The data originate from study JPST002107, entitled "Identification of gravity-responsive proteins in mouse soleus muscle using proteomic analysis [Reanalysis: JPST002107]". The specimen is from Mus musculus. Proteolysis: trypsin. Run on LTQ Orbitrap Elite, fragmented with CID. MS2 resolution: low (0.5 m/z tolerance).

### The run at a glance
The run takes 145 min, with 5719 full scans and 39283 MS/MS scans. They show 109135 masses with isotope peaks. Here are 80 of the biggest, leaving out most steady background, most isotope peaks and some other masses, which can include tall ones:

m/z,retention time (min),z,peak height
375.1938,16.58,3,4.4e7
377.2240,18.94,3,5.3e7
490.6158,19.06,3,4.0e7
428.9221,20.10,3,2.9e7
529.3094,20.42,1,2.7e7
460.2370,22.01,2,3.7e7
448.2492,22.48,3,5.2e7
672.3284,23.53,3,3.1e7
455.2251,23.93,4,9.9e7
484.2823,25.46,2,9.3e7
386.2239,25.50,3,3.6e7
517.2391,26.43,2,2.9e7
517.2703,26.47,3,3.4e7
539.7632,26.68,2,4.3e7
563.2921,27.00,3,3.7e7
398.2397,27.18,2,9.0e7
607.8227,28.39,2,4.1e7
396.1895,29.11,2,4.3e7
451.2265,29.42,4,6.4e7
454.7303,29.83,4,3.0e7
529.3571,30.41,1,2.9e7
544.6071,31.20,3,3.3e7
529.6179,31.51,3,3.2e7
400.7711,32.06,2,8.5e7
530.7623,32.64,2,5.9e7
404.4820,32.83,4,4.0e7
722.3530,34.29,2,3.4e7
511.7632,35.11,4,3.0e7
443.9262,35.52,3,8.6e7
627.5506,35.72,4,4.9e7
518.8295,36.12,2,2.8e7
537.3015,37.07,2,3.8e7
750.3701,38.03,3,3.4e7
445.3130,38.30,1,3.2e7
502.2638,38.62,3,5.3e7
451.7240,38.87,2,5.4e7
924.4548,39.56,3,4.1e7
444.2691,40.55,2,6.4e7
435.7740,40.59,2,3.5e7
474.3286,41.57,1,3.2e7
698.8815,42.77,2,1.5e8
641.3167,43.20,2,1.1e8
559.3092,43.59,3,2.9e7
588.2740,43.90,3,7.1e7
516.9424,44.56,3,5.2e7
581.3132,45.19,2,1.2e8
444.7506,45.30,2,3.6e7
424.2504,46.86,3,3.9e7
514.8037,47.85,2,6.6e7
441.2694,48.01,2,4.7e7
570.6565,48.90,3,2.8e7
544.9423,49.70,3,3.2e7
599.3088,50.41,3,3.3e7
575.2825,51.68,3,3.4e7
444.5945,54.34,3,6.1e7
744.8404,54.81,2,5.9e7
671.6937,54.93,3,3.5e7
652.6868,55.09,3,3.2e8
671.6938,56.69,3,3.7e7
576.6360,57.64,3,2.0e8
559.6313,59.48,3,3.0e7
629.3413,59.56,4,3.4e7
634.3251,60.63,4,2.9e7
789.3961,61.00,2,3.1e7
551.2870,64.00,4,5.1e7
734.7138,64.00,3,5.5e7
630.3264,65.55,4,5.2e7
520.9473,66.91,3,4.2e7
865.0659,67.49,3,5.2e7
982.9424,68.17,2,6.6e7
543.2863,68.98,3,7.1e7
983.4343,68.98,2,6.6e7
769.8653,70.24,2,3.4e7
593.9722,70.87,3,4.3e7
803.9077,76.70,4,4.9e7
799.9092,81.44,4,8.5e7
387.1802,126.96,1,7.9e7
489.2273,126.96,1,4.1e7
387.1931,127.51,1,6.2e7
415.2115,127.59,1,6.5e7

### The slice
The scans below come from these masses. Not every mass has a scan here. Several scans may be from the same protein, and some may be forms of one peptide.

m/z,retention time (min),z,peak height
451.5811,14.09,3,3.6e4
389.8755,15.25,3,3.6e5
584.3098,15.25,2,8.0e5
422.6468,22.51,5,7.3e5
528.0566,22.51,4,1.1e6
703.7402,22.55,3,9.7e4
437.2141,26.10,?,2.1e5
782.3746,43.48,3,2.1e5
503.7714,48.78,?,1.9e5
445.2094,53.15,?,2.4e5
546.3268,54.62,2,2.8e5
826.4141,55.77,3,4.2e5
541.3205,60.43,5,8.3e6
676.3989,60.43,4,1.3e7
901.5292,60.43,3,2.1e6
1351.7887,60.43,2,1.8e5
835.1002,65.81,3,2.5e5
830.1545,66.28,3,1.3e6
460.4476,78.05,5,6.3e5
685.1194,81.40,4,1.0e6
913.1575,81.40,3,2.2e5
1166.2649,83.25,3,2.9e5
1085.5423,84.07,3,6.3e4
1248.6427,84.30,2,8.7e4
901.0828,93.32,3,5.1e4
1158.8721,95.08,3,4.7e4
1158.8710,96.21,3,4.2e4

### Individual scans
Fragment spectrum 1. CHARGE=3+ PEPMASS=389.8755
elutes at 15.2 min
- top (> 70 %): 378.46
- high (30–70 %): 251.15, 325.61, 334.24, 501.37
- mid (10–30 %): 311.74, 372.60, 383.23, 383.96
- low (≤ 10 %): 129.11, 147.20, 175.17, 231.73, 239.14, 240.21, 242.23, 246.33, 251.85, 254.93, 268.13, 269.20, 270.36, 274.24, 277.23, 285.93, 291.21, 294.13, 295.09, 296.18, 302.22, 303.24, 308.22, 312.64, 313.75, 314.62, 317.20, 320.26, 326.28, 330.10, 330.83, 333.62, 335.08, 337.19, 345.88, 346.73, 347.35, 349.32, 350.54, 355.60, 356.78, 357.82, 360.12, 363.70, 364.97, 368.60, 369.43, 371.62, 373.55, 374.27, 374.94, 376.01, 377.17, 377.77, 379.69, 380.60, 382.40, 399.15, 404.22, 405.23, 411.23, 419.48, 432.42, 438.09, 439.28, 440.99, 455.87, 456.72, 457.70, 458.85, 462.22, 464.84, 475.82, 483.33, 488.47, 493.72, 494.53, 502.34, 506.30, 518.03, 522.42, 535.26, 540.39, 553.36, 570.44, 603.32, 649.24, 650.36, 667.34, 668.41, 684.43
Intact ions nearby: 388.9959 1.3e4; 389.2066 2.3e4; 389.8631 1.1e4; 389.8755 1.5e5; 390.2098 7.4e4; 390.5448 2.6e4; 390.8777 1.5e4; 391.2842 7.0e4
Fragment matches: 404.22 y(4), 501.37 y(5) +P, 251.15 y(5)^2, 308.22 y(6)^2 +N, 239.14 b(2) +TH, 439.28 b(4) +VT, 553.36 b(5) +N, 277.23 b(5)^2, 667.34 b(6) +N, 334.24 b(6)^2, 383.96 prec-H2O^3, 405.23 y(4) isotope, 502.34 y(5) isotope, 668.41 b(6) isotope
Best match: THVTNNPGTVK (99%)

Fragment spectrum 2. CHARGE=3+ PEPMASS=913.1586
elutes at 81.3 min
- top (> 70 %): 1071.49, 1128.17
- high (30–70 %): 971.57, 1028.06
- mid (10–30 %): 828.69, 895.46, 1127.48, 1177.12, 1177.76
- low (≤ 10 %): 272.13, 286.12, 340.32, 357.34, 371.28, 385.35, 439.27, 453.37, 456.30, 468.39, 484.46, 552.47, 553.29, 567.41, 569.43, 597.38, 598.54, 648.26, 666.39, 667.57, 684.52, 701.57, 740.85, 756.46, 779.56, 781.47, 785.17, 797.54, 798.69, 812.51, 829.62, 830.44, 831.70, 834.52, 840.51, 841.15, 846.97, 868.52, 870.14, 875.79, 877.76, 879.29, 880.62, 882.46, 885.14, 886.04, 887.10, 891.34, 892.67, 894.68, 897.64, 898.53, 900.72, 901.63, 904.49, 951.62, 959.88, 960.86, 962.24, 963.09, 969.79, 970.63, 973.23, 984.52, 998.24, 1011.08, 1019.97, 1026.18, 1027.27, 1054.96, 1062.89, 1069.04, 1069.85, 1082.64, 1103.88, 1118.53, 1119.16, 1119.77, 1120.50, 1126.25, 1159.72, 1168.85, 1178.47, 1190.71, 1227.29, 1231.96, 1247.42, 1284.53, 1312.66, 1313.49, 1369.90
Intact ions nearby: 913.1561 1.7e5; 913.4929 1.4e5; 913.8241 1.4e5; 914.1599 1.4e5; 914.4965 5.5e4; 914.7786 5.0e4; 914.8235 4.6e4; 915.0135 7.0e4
Fragment matches: 701.57 y(6), 828.69 y(15)^2, 885.14 y(16)^2 +I, 1071.49 y(20)^2, 1127.48 y(21)^2 +L, 1177.12 y(22)^2 +V, 1284.53 y(24)^2 +DV, 286.12 b(3) +IGD, 385.35 b(4) +V, 597.38 b(6) +VL, 371.28 y(3)-NH3, 666.39 b(7)-H2O, 895.46 b(9)-NH3, 598.54 b(6) isotope, 667.57 b(7)-H2O isotope
Best match: IGDVVLSIDGISAQGMTHLEAQNKIK (99%)

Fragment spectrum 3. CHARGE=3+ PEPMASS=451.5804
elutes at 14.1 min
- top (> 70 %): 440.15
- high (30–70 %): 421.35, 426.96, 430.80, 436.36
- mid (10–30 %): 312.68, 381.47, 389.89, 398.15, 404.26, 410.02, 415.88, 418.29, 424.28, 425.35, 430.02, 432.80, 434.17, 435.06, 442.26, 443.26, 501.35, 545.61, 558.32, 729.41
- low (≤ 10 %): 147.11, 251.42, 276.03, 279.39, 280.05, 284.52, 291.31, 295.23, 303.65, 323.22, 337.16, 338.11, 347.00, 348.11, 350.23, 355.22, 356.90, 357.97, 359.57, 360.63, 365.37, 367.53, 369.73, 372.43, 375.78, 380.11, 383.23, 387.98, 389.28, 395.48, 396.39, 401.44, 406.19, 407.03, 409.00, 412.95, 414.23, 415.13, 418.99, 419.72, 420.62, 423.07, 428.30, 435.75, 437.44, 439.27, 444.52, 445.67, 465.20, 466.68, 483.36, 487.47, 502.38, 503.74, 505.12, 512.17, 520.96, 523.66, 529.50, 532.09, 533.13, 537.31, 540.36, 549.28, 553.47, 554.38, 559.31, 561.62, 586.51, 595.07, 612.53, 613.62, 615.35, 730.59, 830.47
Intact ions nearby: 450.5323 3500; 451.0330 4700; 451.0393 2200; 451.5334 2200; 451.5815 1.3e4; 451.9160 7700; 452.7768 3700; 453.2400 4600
Fragment matches: 147.11 y(1) +K, 404.26 y(4) +GTV, 501.35 y(5) +P, 251.42 y(5)^2, 615.35 y(6) +N, 729.41 y(7) +N, 830.47 y(8) +T, 415.88 y(8)^2, 424.28 b(3) +KTH[+57.0215], 312.68 b(5)^2 +VT, 369.73 b(6)^2 +N, 426.96 b(7)^2 +N, 595.07 b(11)-H2O^2, 502.38 y(5) isotope, 730.59 y(7) isotope
Best match: KTH[+57.0215]VTNNPGTVK (30%); or [+57.0215]-KTHVTNNPGTVK (30%); or K[+57.0215]THVTNNPGTVK (15%)
These differ only in where the modification sits.

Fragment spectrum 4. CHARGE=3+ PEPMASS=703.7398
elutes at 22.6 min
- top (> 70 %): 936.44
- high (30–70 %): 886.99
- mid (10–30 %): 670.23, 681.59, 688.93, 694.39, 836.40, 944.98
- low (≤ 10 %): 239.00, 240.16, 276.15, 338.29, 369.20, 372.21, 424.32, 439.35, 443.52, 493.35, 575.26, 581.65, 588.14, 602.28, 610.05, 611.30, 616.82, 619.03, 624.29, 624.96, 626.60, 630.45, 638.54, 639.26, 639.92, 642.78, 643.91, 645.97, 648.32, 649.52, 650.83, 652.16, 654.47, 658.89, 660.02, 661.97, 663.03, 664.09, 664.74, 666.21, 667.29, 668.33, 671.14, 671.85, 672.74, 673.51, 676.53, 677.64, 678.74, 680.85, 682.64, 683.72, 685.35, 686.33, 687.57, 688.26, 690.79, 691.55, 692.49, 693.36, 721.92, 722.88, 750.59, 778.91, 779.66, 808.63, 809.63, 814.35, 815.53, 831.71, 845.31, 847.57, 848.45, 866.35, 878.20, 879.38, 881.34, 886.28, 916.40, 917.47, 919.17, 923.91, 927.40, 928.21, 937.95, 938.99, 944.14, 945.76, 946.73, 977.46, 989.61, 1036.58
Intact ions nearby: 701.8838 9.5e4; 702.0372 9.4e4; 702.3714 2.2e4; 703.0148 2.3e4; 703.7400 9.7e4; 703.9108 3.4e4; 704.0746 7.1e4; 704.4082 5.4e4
Relative to scan 1, this peptide measures about 941.59 Da heavier. Recurring here: that scan's b(2) and b(6). Shifted by that mass, divided by the ion's charge: that scan's y(5)^2 to 721.92 (y(13)^2 here), y(6)^2 to 778.91 (y(14)^2 here).
Fragment matches: 847.57 y(7), 673.51 y(12)^2, 721.92 y(13)^2 +P, 778.91 y(14)^2 +N, 836.40 y(15)^2 +N, 886.99 y(16)^2 +T, 936.44 y(17)^2 +V, 670.23 y(18)^3 +H, 239.00 b(2) +TH, 338.29 b(3) +V, 667.29 b(6) +TNN, 680.85 b(13)^2, 668.33 b(6) isotope, 848.45 y(7) isotope
Best match: THVTNNPGTVKIPPKRPPR (99%)

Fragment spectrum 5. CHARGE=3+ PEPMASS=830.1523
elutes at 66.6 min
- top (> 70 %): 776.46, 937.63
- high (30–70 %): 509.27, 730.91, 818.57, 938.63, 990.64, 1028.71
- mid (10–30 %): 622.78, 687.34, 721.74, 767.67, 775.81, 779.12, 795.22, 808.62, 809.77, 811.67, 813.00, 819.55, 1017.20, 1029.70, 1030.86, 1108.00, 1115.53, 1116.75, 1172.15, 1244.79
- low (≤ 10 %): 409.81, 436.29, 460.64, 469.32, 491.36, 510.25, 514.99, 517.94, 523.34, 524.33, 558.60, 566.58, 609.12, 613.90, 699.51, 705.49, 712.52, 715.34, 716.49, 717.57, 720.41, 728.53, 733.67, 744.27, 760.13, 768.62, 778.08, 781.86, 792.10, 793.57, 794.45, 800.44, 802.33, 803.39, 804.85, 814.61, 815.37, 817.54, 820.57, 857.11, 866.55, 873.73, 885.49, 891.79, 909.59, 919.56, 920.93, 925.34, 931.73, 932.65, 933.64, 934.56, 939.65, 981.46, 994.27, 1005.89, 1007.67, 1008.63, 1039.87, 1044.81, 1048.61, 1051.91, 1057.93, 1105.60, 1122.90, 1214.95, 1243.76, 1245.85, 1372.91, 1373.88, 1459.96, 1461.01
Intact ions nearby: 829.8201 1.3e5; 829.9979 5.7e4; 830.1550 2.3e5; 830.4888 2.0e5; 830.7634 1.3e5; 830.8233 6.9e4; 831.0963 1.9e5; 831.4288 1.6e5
Fragment matches: 509.27 y(4), 818.57 y(7) +PVI, 931.73 y(8) +L, 1028.71 y(9) +P, 514.99 y(9)^2, 776.46 y(14)^2, 866.55 b(8), 937.63 b(9) +A, 1373.88 b(13), 687.34 b(13)^2, 730.91 b(14)^2 +S, 990.64 b(19)^2, 1108.00 b(21)^2 +PH, 1172.15 b(22)^2 +Q, 491.36 y(4)-H2O, 767.67 y(14)-H2O^2, 622.78 y(11)^2 or b(12)^2, 1244.79 y(11) or b(12), 510.25 y(4) isotope, 819.55 y(7) isotope, 932.65 y(8) isotope, 938.63 b(9) isotope, 1029.70 y(9) isotope
Best match: RPIPISTTAPPIQ[+0.9840]SPLPVIPHQK (75%); or RPIPISTTAPPIQSPLPVIPHQK as its M+1 isotope (15%)
Either deamidation, or the instrument picked a heavier isotope.

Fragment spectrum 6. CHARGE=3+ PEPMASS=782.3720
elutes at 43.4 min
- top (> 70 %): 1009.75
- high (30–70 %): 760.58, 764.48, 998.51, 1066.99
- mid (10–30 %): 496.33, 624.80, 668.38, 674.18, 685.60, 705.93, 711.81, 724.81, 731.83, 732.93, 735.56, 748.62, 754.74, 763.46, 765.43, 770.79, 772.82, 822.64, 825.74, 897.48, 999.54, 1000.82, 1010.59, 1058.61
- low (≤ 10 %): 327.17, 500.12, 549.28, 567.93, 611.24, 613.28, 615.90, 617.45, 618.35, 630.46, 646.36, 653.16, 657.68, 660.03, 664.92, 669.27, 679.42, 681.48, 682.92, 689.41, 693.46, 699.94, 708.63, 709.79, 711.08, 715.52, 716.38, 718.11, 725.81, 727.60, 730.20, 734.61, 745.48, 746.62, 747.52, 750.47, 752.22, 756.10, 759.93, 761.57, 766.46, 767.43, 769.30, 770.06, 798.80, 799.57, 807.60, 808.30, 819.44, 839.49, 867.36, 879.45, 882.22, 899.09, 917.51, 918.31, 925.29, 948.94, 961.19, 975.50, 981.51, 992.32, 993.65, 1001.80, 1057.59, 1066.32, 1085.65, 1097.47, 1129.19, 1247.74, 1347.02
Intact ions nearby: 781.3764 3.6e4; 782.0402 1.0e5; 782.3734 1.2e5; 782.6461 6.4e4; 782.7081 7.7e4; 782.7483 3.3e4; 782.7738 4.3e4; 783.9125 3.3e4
Fragment matches: 496.33 y(4), 611.24 y(5) +D, 668.38 y(6) +G, 897.48 y(8) +DN, 998.51 y(9) +T, 1097.47 y(10) +V, 681.48 y(12)^2 +TY, 961.19 y(18)^2, 1009.75 y(19)^2 +P, 1066.99 y(20)^2 +N[+0.9840], 711.81 y(20)^3, 1085.65 b(11), 624.80 b(12)^2 +Y, 724.81 b(14)^2 +VT, 839.49 b(16)^2 +DN, 764.48 y(7)-H2O, 879.45 y(8)-H2O, 750.47 b(8)-H2O, 669.27 y(6) isotope, 765.43 y(7)-H2O isotope, 999.54 y(9) isotope
Best match: VLN[+0.9840]PSGAKTDTYVTDNGDGTYR (45%); or VLNPSGAKTDTYVTDNGDGTYR as its M+1 isotope (25%)
Either deamidation, or the instrument picked a heavier isotope.

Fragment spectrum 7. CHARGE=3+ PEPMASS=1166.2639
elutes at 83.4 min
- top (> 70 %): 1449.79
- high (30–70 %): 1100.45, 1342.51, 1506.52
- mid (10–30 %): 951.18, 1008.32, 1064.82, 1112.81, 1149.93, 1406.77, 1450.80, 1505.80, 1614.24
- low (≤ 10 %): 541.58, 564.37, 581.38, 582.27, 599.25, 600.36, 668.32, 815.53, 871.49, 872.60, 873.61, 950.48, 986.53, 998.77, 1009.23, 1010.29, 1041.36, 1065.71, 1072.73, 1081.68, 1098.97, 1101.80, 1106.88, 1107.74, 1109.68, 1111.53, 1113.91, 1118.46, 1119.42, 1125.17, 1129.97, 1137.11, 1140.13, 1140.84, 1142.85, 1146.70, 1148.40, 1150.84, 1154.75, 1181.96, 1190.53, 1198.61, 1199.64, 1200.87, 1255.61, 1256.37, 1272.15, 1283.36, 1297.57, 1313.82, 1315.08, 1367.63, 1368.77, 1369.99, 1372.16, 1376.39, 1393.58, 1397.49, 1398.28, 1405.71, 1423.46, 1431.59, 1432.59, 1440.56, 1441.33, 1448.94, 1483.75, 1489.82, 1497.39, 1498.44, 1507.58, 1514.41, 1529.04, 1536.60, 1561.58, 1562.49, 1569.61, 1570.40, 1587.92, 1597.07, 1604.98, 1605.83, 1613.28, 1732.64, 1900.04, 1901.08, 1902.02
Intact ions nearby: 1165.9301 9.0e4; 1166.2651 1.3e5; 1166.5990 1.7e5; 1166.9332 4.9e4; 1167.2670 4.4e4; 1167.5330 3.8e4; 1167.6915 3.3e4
Fragment matches: 951.18 y(17)^2, 1008.32 y(18)^2 +D, 1100.45 y(20)^2 +AI, 1256.37 y(23)^2 +LVV, 1342.51 y(25)^2 +GD, 1449.79 y(27)^2 +SQ, 1506.52 y(28)^2 +L, 1570.40 y(29)^2 +Q, 1614.24 y(30)^2 +S, 599.25 b(6), 1198.61 b(12), 1597.07 b(16), 1397.49 y(26)-H2O^2, 1561.58 y(29)-H2O^2, 1064.82 y(9)-NH3 or y(19)^2, 1199.64 y(22)^2 or b(24)-H2O^2, 600.36 b(6) isotope
Best match: AAQSQLSQGDLVVAIDGVNTDTMTHLEAQN[+0.9840]KIK (35%); or AAQSQLSQGDLVVAIDGVN[+0.9840]TDTMTHLEAQNKIK (30%); or AAQSQLSQGDLVVAIDGVNTDTMTHLEAQ[+0.9840]NKIK (20%)
These differ only in where the modification sits.

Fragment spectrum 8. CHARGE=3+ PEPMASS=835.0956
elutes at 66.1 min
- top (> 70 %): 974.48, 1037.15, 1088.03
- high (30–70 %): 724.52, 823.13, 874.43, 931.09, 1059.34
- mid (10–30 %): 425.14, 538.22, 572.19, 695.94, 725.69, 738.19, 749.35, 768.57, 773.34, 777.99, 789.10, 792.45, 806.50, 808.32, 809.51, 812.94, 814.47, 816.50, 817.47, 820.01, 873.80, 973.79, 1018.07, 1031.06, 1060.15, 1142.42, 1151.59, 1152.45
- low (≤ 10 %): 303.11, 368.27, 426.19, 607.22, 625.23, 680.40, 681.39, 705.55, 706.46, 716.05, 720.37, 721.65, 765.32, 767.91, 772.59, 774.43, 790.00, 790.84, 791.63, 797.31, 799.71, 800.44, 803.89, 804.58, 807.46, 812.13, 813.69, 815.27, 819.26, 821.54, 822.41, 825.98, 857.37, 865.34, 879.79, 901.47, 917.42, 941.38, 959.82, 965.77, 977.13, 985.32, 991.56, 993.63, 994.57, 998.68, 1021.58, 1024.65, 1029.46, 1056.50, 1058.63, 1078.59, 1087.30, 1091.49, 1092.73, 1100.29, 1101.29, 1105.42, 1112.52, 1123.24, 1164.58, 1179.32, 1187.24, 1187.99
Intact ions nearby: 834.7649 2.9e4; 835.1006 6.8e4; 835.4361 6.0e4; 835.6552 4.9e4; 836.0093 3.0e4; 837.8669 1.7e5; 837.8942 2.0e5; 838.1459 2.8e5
Fragment matches: no assignments
Best match: not identified

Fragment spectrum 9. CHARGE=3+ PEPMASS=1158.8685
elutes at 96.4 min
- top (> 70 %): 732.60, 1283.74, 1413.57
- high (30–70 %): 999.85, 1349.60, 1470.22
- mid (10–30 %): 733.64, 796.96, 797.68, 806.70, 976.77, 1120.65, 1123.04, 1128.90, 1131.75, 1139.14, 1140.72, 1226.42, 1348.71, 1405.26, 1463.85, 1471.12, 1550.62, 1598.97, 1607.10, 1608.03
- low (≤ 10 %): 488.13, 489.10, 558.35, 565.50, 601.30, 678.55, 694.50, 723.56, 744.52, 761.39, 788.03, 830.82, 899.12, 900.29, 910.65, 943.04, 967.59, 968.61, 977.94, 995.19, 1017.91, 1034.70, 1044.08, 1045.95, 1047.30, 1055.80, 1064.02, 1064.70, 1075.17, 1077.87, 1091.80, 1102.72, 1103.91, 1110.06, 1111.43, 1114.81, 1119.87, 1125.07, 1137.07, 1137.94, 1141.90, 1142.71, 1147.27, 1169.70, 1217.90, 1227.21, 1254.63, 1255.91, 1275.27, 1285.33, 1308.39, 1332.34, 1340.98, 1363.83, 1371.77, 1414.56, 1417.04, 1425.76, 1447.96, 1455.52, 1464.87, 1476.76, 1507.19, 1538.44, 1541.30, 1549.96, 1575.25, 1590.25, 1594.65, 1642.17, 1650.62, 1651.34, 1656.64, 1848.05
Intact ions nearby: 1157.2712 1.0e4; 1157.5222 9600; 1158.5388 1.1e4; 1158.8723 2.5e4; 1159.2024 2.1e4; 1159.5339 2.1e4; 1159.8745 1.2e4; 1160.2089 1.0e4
Fragment matches: 565.50 y(4), 678.55 y(5) +L, 806.70 y(6) +K, 976.77 y(8) +GL, 1091.80 y(9) +D, 1463.85 y(13), 732.60 y(13)^2, 899.12 y(16)^2 +GFE, 999.85 y(18)^2 +N[+0.9840]S, 1064.70 y(19)^2 +E, 1169.70 y(21)^2 +PL, 1283.74 y(24)^2 +GGN, 1349.60 y(25)^2 +M, 1413.57 y(26)^2 +E, 1470.22 y(27)^2 +I, 1550.62 y(28)^2 +C[+57.0215], 1476.76 b(13), 761.39 b(6)-NH3, 977.94 y(8) isotope, 1464.87 y(13) isotope
Best match: NM[+15.9949]NC[+57.0215]IEMGGNPLEN[+0.9840]SGFEPGAFDGLKLNYLR (65%); or NM[+15.9949]NC[+57.0215]IEMGGN[+0.9840]PLENSGFEPGAFDGLKLNYLR (10%)
These differ only in where the modification sits.

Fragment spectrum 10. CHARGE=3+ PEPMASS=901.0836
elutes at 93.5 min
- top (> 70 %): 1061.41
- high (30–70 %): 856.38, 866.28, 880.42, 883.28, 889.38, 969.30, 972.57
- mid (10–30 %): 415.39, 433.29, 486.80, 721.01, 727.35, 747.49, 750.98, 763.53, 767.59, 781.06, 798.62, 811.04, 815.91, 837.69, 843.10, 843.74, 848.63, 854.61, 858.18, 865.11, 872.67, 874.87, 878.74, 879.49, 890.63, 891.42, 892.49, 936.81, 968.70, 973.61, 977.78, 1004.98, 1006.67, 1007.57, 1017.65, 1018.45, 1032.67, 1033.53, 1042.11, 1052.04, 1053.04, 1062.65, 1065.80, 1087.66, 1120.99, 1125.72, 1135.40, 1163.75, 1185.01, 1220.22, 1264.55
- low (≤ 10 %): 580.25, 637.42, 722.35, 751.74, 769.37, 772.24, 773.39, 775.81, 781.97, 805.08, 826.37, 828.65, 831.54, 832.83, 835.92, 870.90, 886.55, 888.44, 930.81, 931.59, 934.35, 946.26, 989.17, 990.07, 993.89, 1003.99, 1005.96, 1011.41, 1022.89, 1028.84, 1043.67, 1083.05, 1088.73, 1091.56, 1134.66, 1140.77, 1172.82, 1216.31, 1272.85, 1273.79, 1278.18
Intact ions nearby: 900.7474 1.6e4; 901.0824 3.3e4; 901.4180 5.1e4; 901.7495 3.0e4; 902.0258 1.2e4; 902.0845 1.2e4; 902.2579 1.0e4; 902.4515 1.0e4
Fragment matches: 747.49 y(6), 972.57 y(9) +PGA, 1087.66 y(10) +D, 858.18 y(18)^2, 931.59 y(19)^2 +F, 989.17 y(20)^2 +D, 1032.67 y(21)^2 +S, 1061.41 y(22)^2 +G, 1134.66 y(23)^2 +F, 1278.18 b(26)^2, 856.38 b(18)-H2O^2, 969.30 b(9)-H2O or b(21)-H2O^2, 973.61 y(9) isotope, 1088.73 y(10) isotope
Best match: [+43.0058]-MDSGFGSDFGGTGGGKLDPGAIMEQVK (50%)

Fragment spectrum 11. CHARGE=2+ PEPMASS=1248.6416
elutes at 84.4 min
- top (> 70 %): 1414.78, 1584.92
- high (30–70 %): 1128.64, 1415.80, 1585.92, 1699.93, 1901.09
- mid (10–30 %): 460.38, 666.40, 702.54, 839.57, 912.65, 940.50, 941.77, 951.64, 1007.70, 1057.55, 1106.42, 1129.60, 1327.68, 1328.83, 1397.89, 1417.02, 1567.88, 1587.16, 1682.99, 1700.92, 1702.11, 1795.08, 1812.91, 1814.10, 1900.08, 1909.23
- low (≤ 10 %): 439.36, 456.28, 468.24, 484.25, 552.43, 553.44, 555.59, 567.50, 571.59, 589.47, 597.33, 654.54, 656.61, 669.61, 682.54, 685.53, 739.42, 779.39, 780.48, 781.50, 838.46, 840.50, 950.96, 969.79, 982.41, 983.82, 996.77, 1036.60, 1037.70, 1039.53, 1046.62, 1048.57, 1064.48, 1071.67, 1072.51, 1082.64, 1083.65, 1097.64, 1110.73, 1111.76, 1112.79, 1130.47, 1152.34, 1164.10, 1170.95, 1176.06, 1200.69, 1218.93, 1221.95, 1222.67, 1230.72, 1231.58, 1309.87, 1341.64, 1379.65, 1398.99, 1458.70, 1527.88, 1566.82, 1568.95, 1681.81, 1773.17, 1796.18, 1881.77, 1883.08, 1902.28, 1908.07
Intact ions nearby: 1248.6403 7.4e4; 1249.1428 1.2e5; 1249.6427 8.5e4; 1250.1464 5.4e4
Fragment matches: 460.38 y(4), 589.47 y(5) +E, 702.54 y(6) +L, 839.57 y(7) +H, 940.50 y(8) +T, 1071.67 y(9) +M, 1128.64 y(10) +G, 1327.68 y(12) +AQ, 1414.78 y(13) +S, 1527.88 y(14) +I, 1584.92 y(15) +G, 1699.93 y(16) +D, 1812.91 y(17) +I, 1900.08 y(18) +S, 1106.42 y(21)^2 +VVL, 484.25 b(5), 597.33 b(6) +L, 912.65 b(9) +SID, 969.79 b(10) +G, 1082.64 b(11) +I, 1795.08 b(18), 1908.07 b(19) +L, 685.53 y(6)-NH3, 1110.73 y(10)-H2O, 1566.82 y(15)-H2O, 1567.88 y(15)-NH3, 1682.99 y(16)-NH3, 1883.08 y(18)-NH3, 666.40 b(7)-H2O, 951.64 b(10)-H2O, 656.61 a(7), 941.77 y(18)-H2O^2 or a(10), 840.50 y(7) isotope, 1072.51 y(9) isotope, 1129.60 y(10) isotope, 1415.80 y(13) isotope, 1568.95 y(15)-NH3 isotope, 1585.92 y(15) isotope, 1700.92 y(16) isotope, 1796.18 b(18) isotope, 1814.10 y(17) isotope, 1901.09 y(18) isotope, 1909.23 b(19) isotope
Best match: IGDVVLSIDGISAQGMTHLEAQNK (99%)

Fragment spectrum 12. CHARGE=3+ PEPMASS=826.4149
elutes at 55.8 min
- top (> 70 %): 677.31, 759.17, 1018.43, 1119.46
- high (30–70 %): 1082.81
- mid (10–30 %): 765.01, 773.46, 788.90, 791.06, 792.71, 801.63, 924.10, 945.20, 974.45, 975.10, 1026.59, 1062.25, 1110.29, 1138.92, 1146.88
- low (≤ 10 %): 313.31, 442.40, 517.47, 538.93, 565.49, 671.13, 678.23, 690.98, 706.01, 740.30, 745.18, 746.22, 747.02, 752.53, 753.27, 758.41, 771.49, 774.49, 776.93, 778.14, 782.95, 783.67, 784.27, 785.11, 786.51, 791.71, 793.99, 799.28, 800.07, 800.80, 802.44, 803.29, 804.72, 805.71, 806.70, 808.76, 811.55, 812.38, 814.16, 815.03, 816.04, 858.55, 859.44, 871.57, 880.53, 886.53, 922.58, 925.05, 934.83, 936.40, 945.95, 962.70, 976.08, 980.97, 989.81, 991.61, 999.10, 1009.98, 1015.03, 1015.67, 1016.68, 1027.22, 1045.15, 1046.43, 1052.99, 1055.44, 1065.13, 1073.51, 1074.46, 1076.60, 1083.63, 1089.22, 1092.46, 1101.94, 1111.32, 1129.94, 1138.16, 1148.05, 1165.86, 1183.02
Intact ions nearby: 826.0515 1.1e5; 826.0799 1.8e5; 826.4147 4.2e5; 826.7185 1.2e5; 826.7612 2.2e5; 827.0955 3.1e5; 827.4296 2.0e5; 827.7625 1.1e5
Fragment matches: no assignments
Best match: no reliable match

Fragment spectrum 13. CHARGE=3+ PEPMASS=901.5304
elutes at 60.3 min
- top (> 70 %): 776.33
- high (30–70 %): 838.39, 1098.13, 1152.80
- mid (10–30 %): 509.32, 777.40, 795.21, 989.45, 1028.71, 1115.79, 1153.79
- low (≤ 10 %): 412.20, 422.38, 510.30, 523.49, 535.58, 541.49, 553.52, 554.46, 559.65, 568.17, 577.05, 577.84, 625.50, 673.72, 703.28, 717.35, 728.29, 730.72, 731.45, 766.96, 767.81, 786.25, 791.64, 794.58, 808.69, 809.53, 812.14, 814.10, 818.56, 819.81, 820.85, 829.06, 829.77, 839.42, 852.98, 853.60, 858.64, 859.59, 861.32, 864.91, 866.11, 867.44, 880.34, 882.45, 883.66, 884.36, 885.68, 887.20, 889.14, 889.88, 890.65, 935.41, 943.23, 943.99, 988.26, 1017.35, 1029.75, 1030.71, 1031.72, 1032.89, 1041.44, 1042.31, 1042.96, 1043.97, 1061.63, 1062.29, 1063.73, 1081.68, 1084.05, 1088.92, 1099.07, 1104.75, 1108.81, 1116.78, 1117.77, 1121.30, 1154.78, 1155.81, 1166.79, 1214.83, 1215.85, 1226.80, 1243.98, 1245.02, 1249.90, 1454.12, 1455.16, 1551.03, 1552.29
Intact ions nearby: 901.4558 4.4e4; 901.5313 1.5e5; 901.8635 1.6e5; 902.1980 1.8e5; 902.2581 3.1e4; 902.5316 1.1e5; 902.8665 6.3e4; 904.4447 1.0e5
Fragment matches: 509.32 y(4), 818.56 y(7) +PVI, 1028.71 y(9) +PL, 1115.79 y(10) +S, 1551.03 y(14), 776.33 y(14)^2, 1152.80 b(11), 577.05 b(11)^2, 1249.90 b(12) +P, 625.50 b(12)^2, 730.72 b(14)^2 +PI, 794.58 b(15)^2 +Q, 838.39 b(16)^2 +S, 943.23 b(18)^2 +PL, 1041.44 b(20)^2 +PV, 1098.13 b(21)^2 +I, 1226.80 y(11)-NH3, 1063.73 b(10)-H2O, 510.30 y(4) isotope, 1029.75 y(9) isotope, 1116.78 y(10) isotope, 1153.79 b(11) isotope
Best match: SKRPIPISTTAPPIQSPLPVIPHQK (99%)

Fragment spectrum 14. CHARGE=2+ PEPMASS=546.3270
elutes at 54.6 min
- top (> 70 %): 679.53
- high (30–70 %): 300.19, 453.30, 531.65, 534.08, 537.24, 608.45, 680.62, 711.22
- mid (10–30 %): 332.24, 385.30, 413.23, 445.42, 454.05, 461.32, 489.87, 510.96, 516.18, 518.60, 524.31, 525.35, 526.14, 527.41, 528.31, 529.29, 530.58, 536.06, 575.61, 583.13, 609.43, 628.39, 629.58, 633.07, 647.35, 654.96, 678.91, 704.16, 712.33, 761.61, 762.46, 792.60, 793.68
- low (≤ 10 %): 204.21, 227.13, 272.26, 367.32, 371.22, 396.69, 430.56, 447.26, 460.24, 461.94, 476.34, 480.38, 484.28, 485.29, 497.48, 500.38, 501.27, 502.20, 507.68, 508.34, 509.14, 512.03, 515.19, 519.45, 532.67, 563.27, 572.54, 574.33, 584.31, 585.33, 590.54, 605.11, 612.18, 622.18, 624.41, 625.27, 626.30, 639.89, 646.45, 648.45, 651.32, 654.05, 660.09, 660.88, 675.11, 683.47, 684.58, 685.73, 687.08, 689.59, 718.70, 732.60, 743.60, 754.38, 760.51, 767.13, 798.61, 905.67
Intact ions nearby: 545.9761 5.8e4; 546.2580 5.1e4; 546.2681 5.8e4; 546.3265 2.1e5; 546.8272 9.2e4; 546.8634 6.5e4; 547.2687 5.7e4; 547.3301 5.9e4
Fragment matches: 332.24 y(2) +K[+57.0215]K, 445.42 y(3) +L, 608.45 y(4) +Y, 679.53 y(5) +A, 792.60 y(6) +I, 905.67 y(7) +L, 453.30 y(7)^2, 510.96 y(8)^2 +D, 300.19 b(3) +ADL, 413.23 b(4) +I, 484.28 b(5) +A, 647.35 b(6) +Y, 760.51 b(7) +L, 272.26 a(3), 385.30 a(4), 537.24 prec-H2O^2, 609.43 y(4) isotope, 648.45 b(6) isotope, 680.62 y(5) isotope, 793.68 y(6) isotope
Best match: ADLIAYLK[+57.0215]K (60%); or ADLIAYLKK[+57.0215] (15%)
These differ only in where the modification sits.

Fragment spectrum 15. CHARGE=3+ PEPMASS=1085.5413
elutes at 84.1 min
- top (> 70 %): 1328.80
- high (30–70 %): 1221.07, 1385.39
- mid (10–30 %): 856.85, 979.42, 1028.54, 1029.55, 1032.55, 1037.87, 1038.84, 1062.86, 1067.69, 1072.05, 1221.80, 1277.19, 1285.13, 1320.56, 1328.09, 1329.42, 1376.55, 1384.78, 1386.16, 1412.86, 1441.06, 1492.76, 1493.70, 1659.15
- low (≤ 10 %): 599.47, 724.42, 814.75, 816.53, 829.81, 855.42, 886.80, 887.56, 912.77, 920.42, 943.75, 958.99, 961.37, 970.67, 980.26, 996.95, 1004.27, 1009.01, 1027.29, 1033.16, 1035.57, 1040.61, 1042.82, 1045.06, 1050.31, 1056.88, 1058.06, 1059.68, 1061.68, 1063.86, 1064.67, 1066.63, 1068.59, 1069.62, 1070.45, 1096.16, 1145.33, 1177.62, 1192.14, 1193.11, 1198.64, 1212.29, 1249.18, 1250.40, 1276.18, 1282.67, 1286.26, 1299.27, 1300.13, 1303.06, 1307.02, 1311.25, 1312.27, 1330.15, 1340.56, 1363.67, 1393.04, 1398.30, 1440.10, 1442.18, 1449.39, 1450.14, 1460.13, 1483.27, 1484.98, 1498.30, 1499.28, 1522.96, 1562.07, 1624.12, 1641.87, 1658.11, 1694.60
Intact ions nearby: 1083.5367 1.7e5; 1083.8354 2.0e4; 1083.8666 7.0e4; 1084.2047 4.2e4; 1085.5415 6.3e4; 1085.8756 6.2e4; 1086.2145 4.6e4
Fragment matches: 829.81 y(15)^2, 887.56 y(16)^2 +D, 979.42 y(18)^2 +AI, 1221.07 y(23)^2, 1285.13 y(24)^2 +Q, 1328.80 y(25)^2 +S, 1385.39 y(26)^2 +L, 1449.39 y(27)^2 +Q, 1492.76 y(28)^2 +S, 599.47 b(6), 1198.64 b(12), 1277.19 b(25)^2, 1398.30 b(27)^2 +LE, 1069.62 y(20)-H2O^2
Best match: AAQSQLSQGDLVVAIDGVNTDTMTHLEAQNK (90%)

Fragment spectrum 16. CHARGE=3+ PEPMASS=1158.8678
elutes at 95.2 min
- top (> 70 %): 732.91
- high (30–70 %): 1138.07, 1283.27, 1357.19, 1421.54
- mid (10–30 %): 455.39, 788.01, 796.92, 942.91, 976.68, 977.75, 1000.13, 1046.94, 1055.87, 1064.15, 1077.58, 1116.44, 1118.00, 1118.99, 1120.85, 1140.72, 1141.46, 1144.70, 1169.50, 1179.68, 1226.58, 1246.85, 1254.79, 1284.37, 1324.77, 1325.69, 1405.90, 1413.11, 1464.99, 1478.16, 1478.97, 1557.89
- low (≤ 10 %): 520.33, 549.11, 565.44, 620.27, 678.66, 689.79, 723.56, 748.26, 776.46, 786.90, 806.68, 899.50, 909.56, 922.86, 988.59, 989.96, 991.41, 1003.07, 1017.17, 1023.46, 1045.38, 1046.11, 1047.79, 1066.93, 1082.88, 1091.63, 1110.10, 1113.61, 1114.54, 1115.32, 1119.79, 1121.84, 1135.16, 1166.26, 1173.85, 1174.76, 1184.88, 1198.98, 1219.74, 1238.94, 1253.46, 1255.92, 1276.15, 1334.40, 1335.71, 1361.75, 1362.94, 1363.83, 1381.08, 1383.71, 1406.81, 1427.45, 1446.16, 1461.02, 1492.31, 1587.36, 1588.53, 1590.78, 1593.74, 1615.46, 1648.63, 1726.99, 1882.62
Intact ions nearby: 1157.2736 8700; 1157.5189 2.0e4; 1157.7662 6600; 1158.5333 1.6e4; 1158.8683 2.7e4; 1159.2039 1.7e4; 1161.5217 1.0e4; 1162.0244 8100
Fragment matches: no assignments
Best match: unknown

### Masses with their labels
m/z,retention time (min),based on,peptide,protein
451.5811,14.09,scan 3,KTH[+57.0215]VTNNPGTVK (only a guess),"Pdlim5, if the peptide is right"
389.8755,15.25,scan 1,THVTNNPGTVK,Pdlim5
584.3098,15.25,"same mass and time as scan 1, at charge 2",THVTNNPGTVK,Pdlim5
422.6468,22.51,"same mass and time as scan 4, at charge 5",THVTNNPGTVKIPPKRPPR,Pdlim5
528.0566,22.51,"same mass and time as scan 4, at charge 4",THVTNNPGTVKIPPKRPPR,Pdlim5
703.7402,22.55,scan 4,THVTNNPGTVKIPPKRPPR,Pdlim5
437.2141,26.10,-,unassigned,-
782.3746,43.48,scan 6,VLN[+0.9840]PSGAKTDTYVTDNGDGTYR (only a guess),"Flnc, if the peptide is right"
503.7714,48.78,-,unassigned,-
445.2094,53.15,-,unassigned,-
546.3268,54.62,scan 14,ADLIAYLK[+57.0215]K (uncertain),"Cycs, if the peptide is right"
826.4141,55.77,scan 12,unassigned,-
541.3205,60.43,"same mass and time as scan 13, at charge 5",SKRPIPISTTAPPIQSPLPVIPHQK,Ldb3
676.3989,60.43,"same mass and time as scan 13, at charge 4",SKRPIPISTTAPPIQSPLPVIPHQK,Ldb3
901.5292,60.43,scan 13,SKRPIPISTTAPPIQSPLPVIPHQK,Ldb3
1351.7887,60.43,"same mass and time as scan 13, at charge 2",SKRPIPISTTAPPIQSPLPVIPHQK,Ldb3
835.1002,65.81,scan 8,unassigned,-
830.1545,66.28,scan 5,RPIPISTTAPPIQ[+0.9840]SPLPVIPHQK (uncertain),Ldb3
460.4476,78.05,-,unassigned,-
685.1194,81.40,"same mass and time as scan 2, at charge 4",IGDVVLSIDGISAQGMTHLEAQNKIK,Pdlim5
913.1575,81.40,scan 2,IGDVVLSIDGISAQGMTHLEAQNKIK,Pdlim5
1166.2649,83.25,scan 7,AAQSQLSQGDLVVAIDGVNTDTMTHLEAQN[+0.9840]KIK (site uncertain),Ldb3
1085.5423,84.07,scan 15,AAQSQLSQGDLVVAIDGVNTDTMTHLEAQNK,Ldb3
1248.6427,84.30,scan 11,IGDVVLSIDGISAQGMTHLEAQNK,Pdlim5
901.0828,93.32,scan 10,[+43.0058]-MDSGFGSDFGGTGGGKLDPGAIMEQVK (uncertain),"Timm13, if the peptide is right"
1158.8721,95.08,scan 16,unassigned,-
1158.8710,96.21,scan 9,NM[+15.9949]NC[+57.0215]IEMGGNPLEN[+0.9840]SGFEPGAFDGLKLNYLR (uncertain),"Bgn, if the peptide is right"

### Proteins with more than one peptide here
- Scans 1, 2, 4 and 11: 4 peptides of PDZ and LIM domain 5 (Pdlim5, Q9CRA2). These scans cover residues 46-71 and 99-117 of its 214 residues. Scan 3 may belong here too.
- Scans 5, 7, 13 and 15: 4 peptides of LIM domain-binding protein 3 (Ldb3, Q9JKS4). These scans cover residues 38-70 and 83-107 of its 723 residues.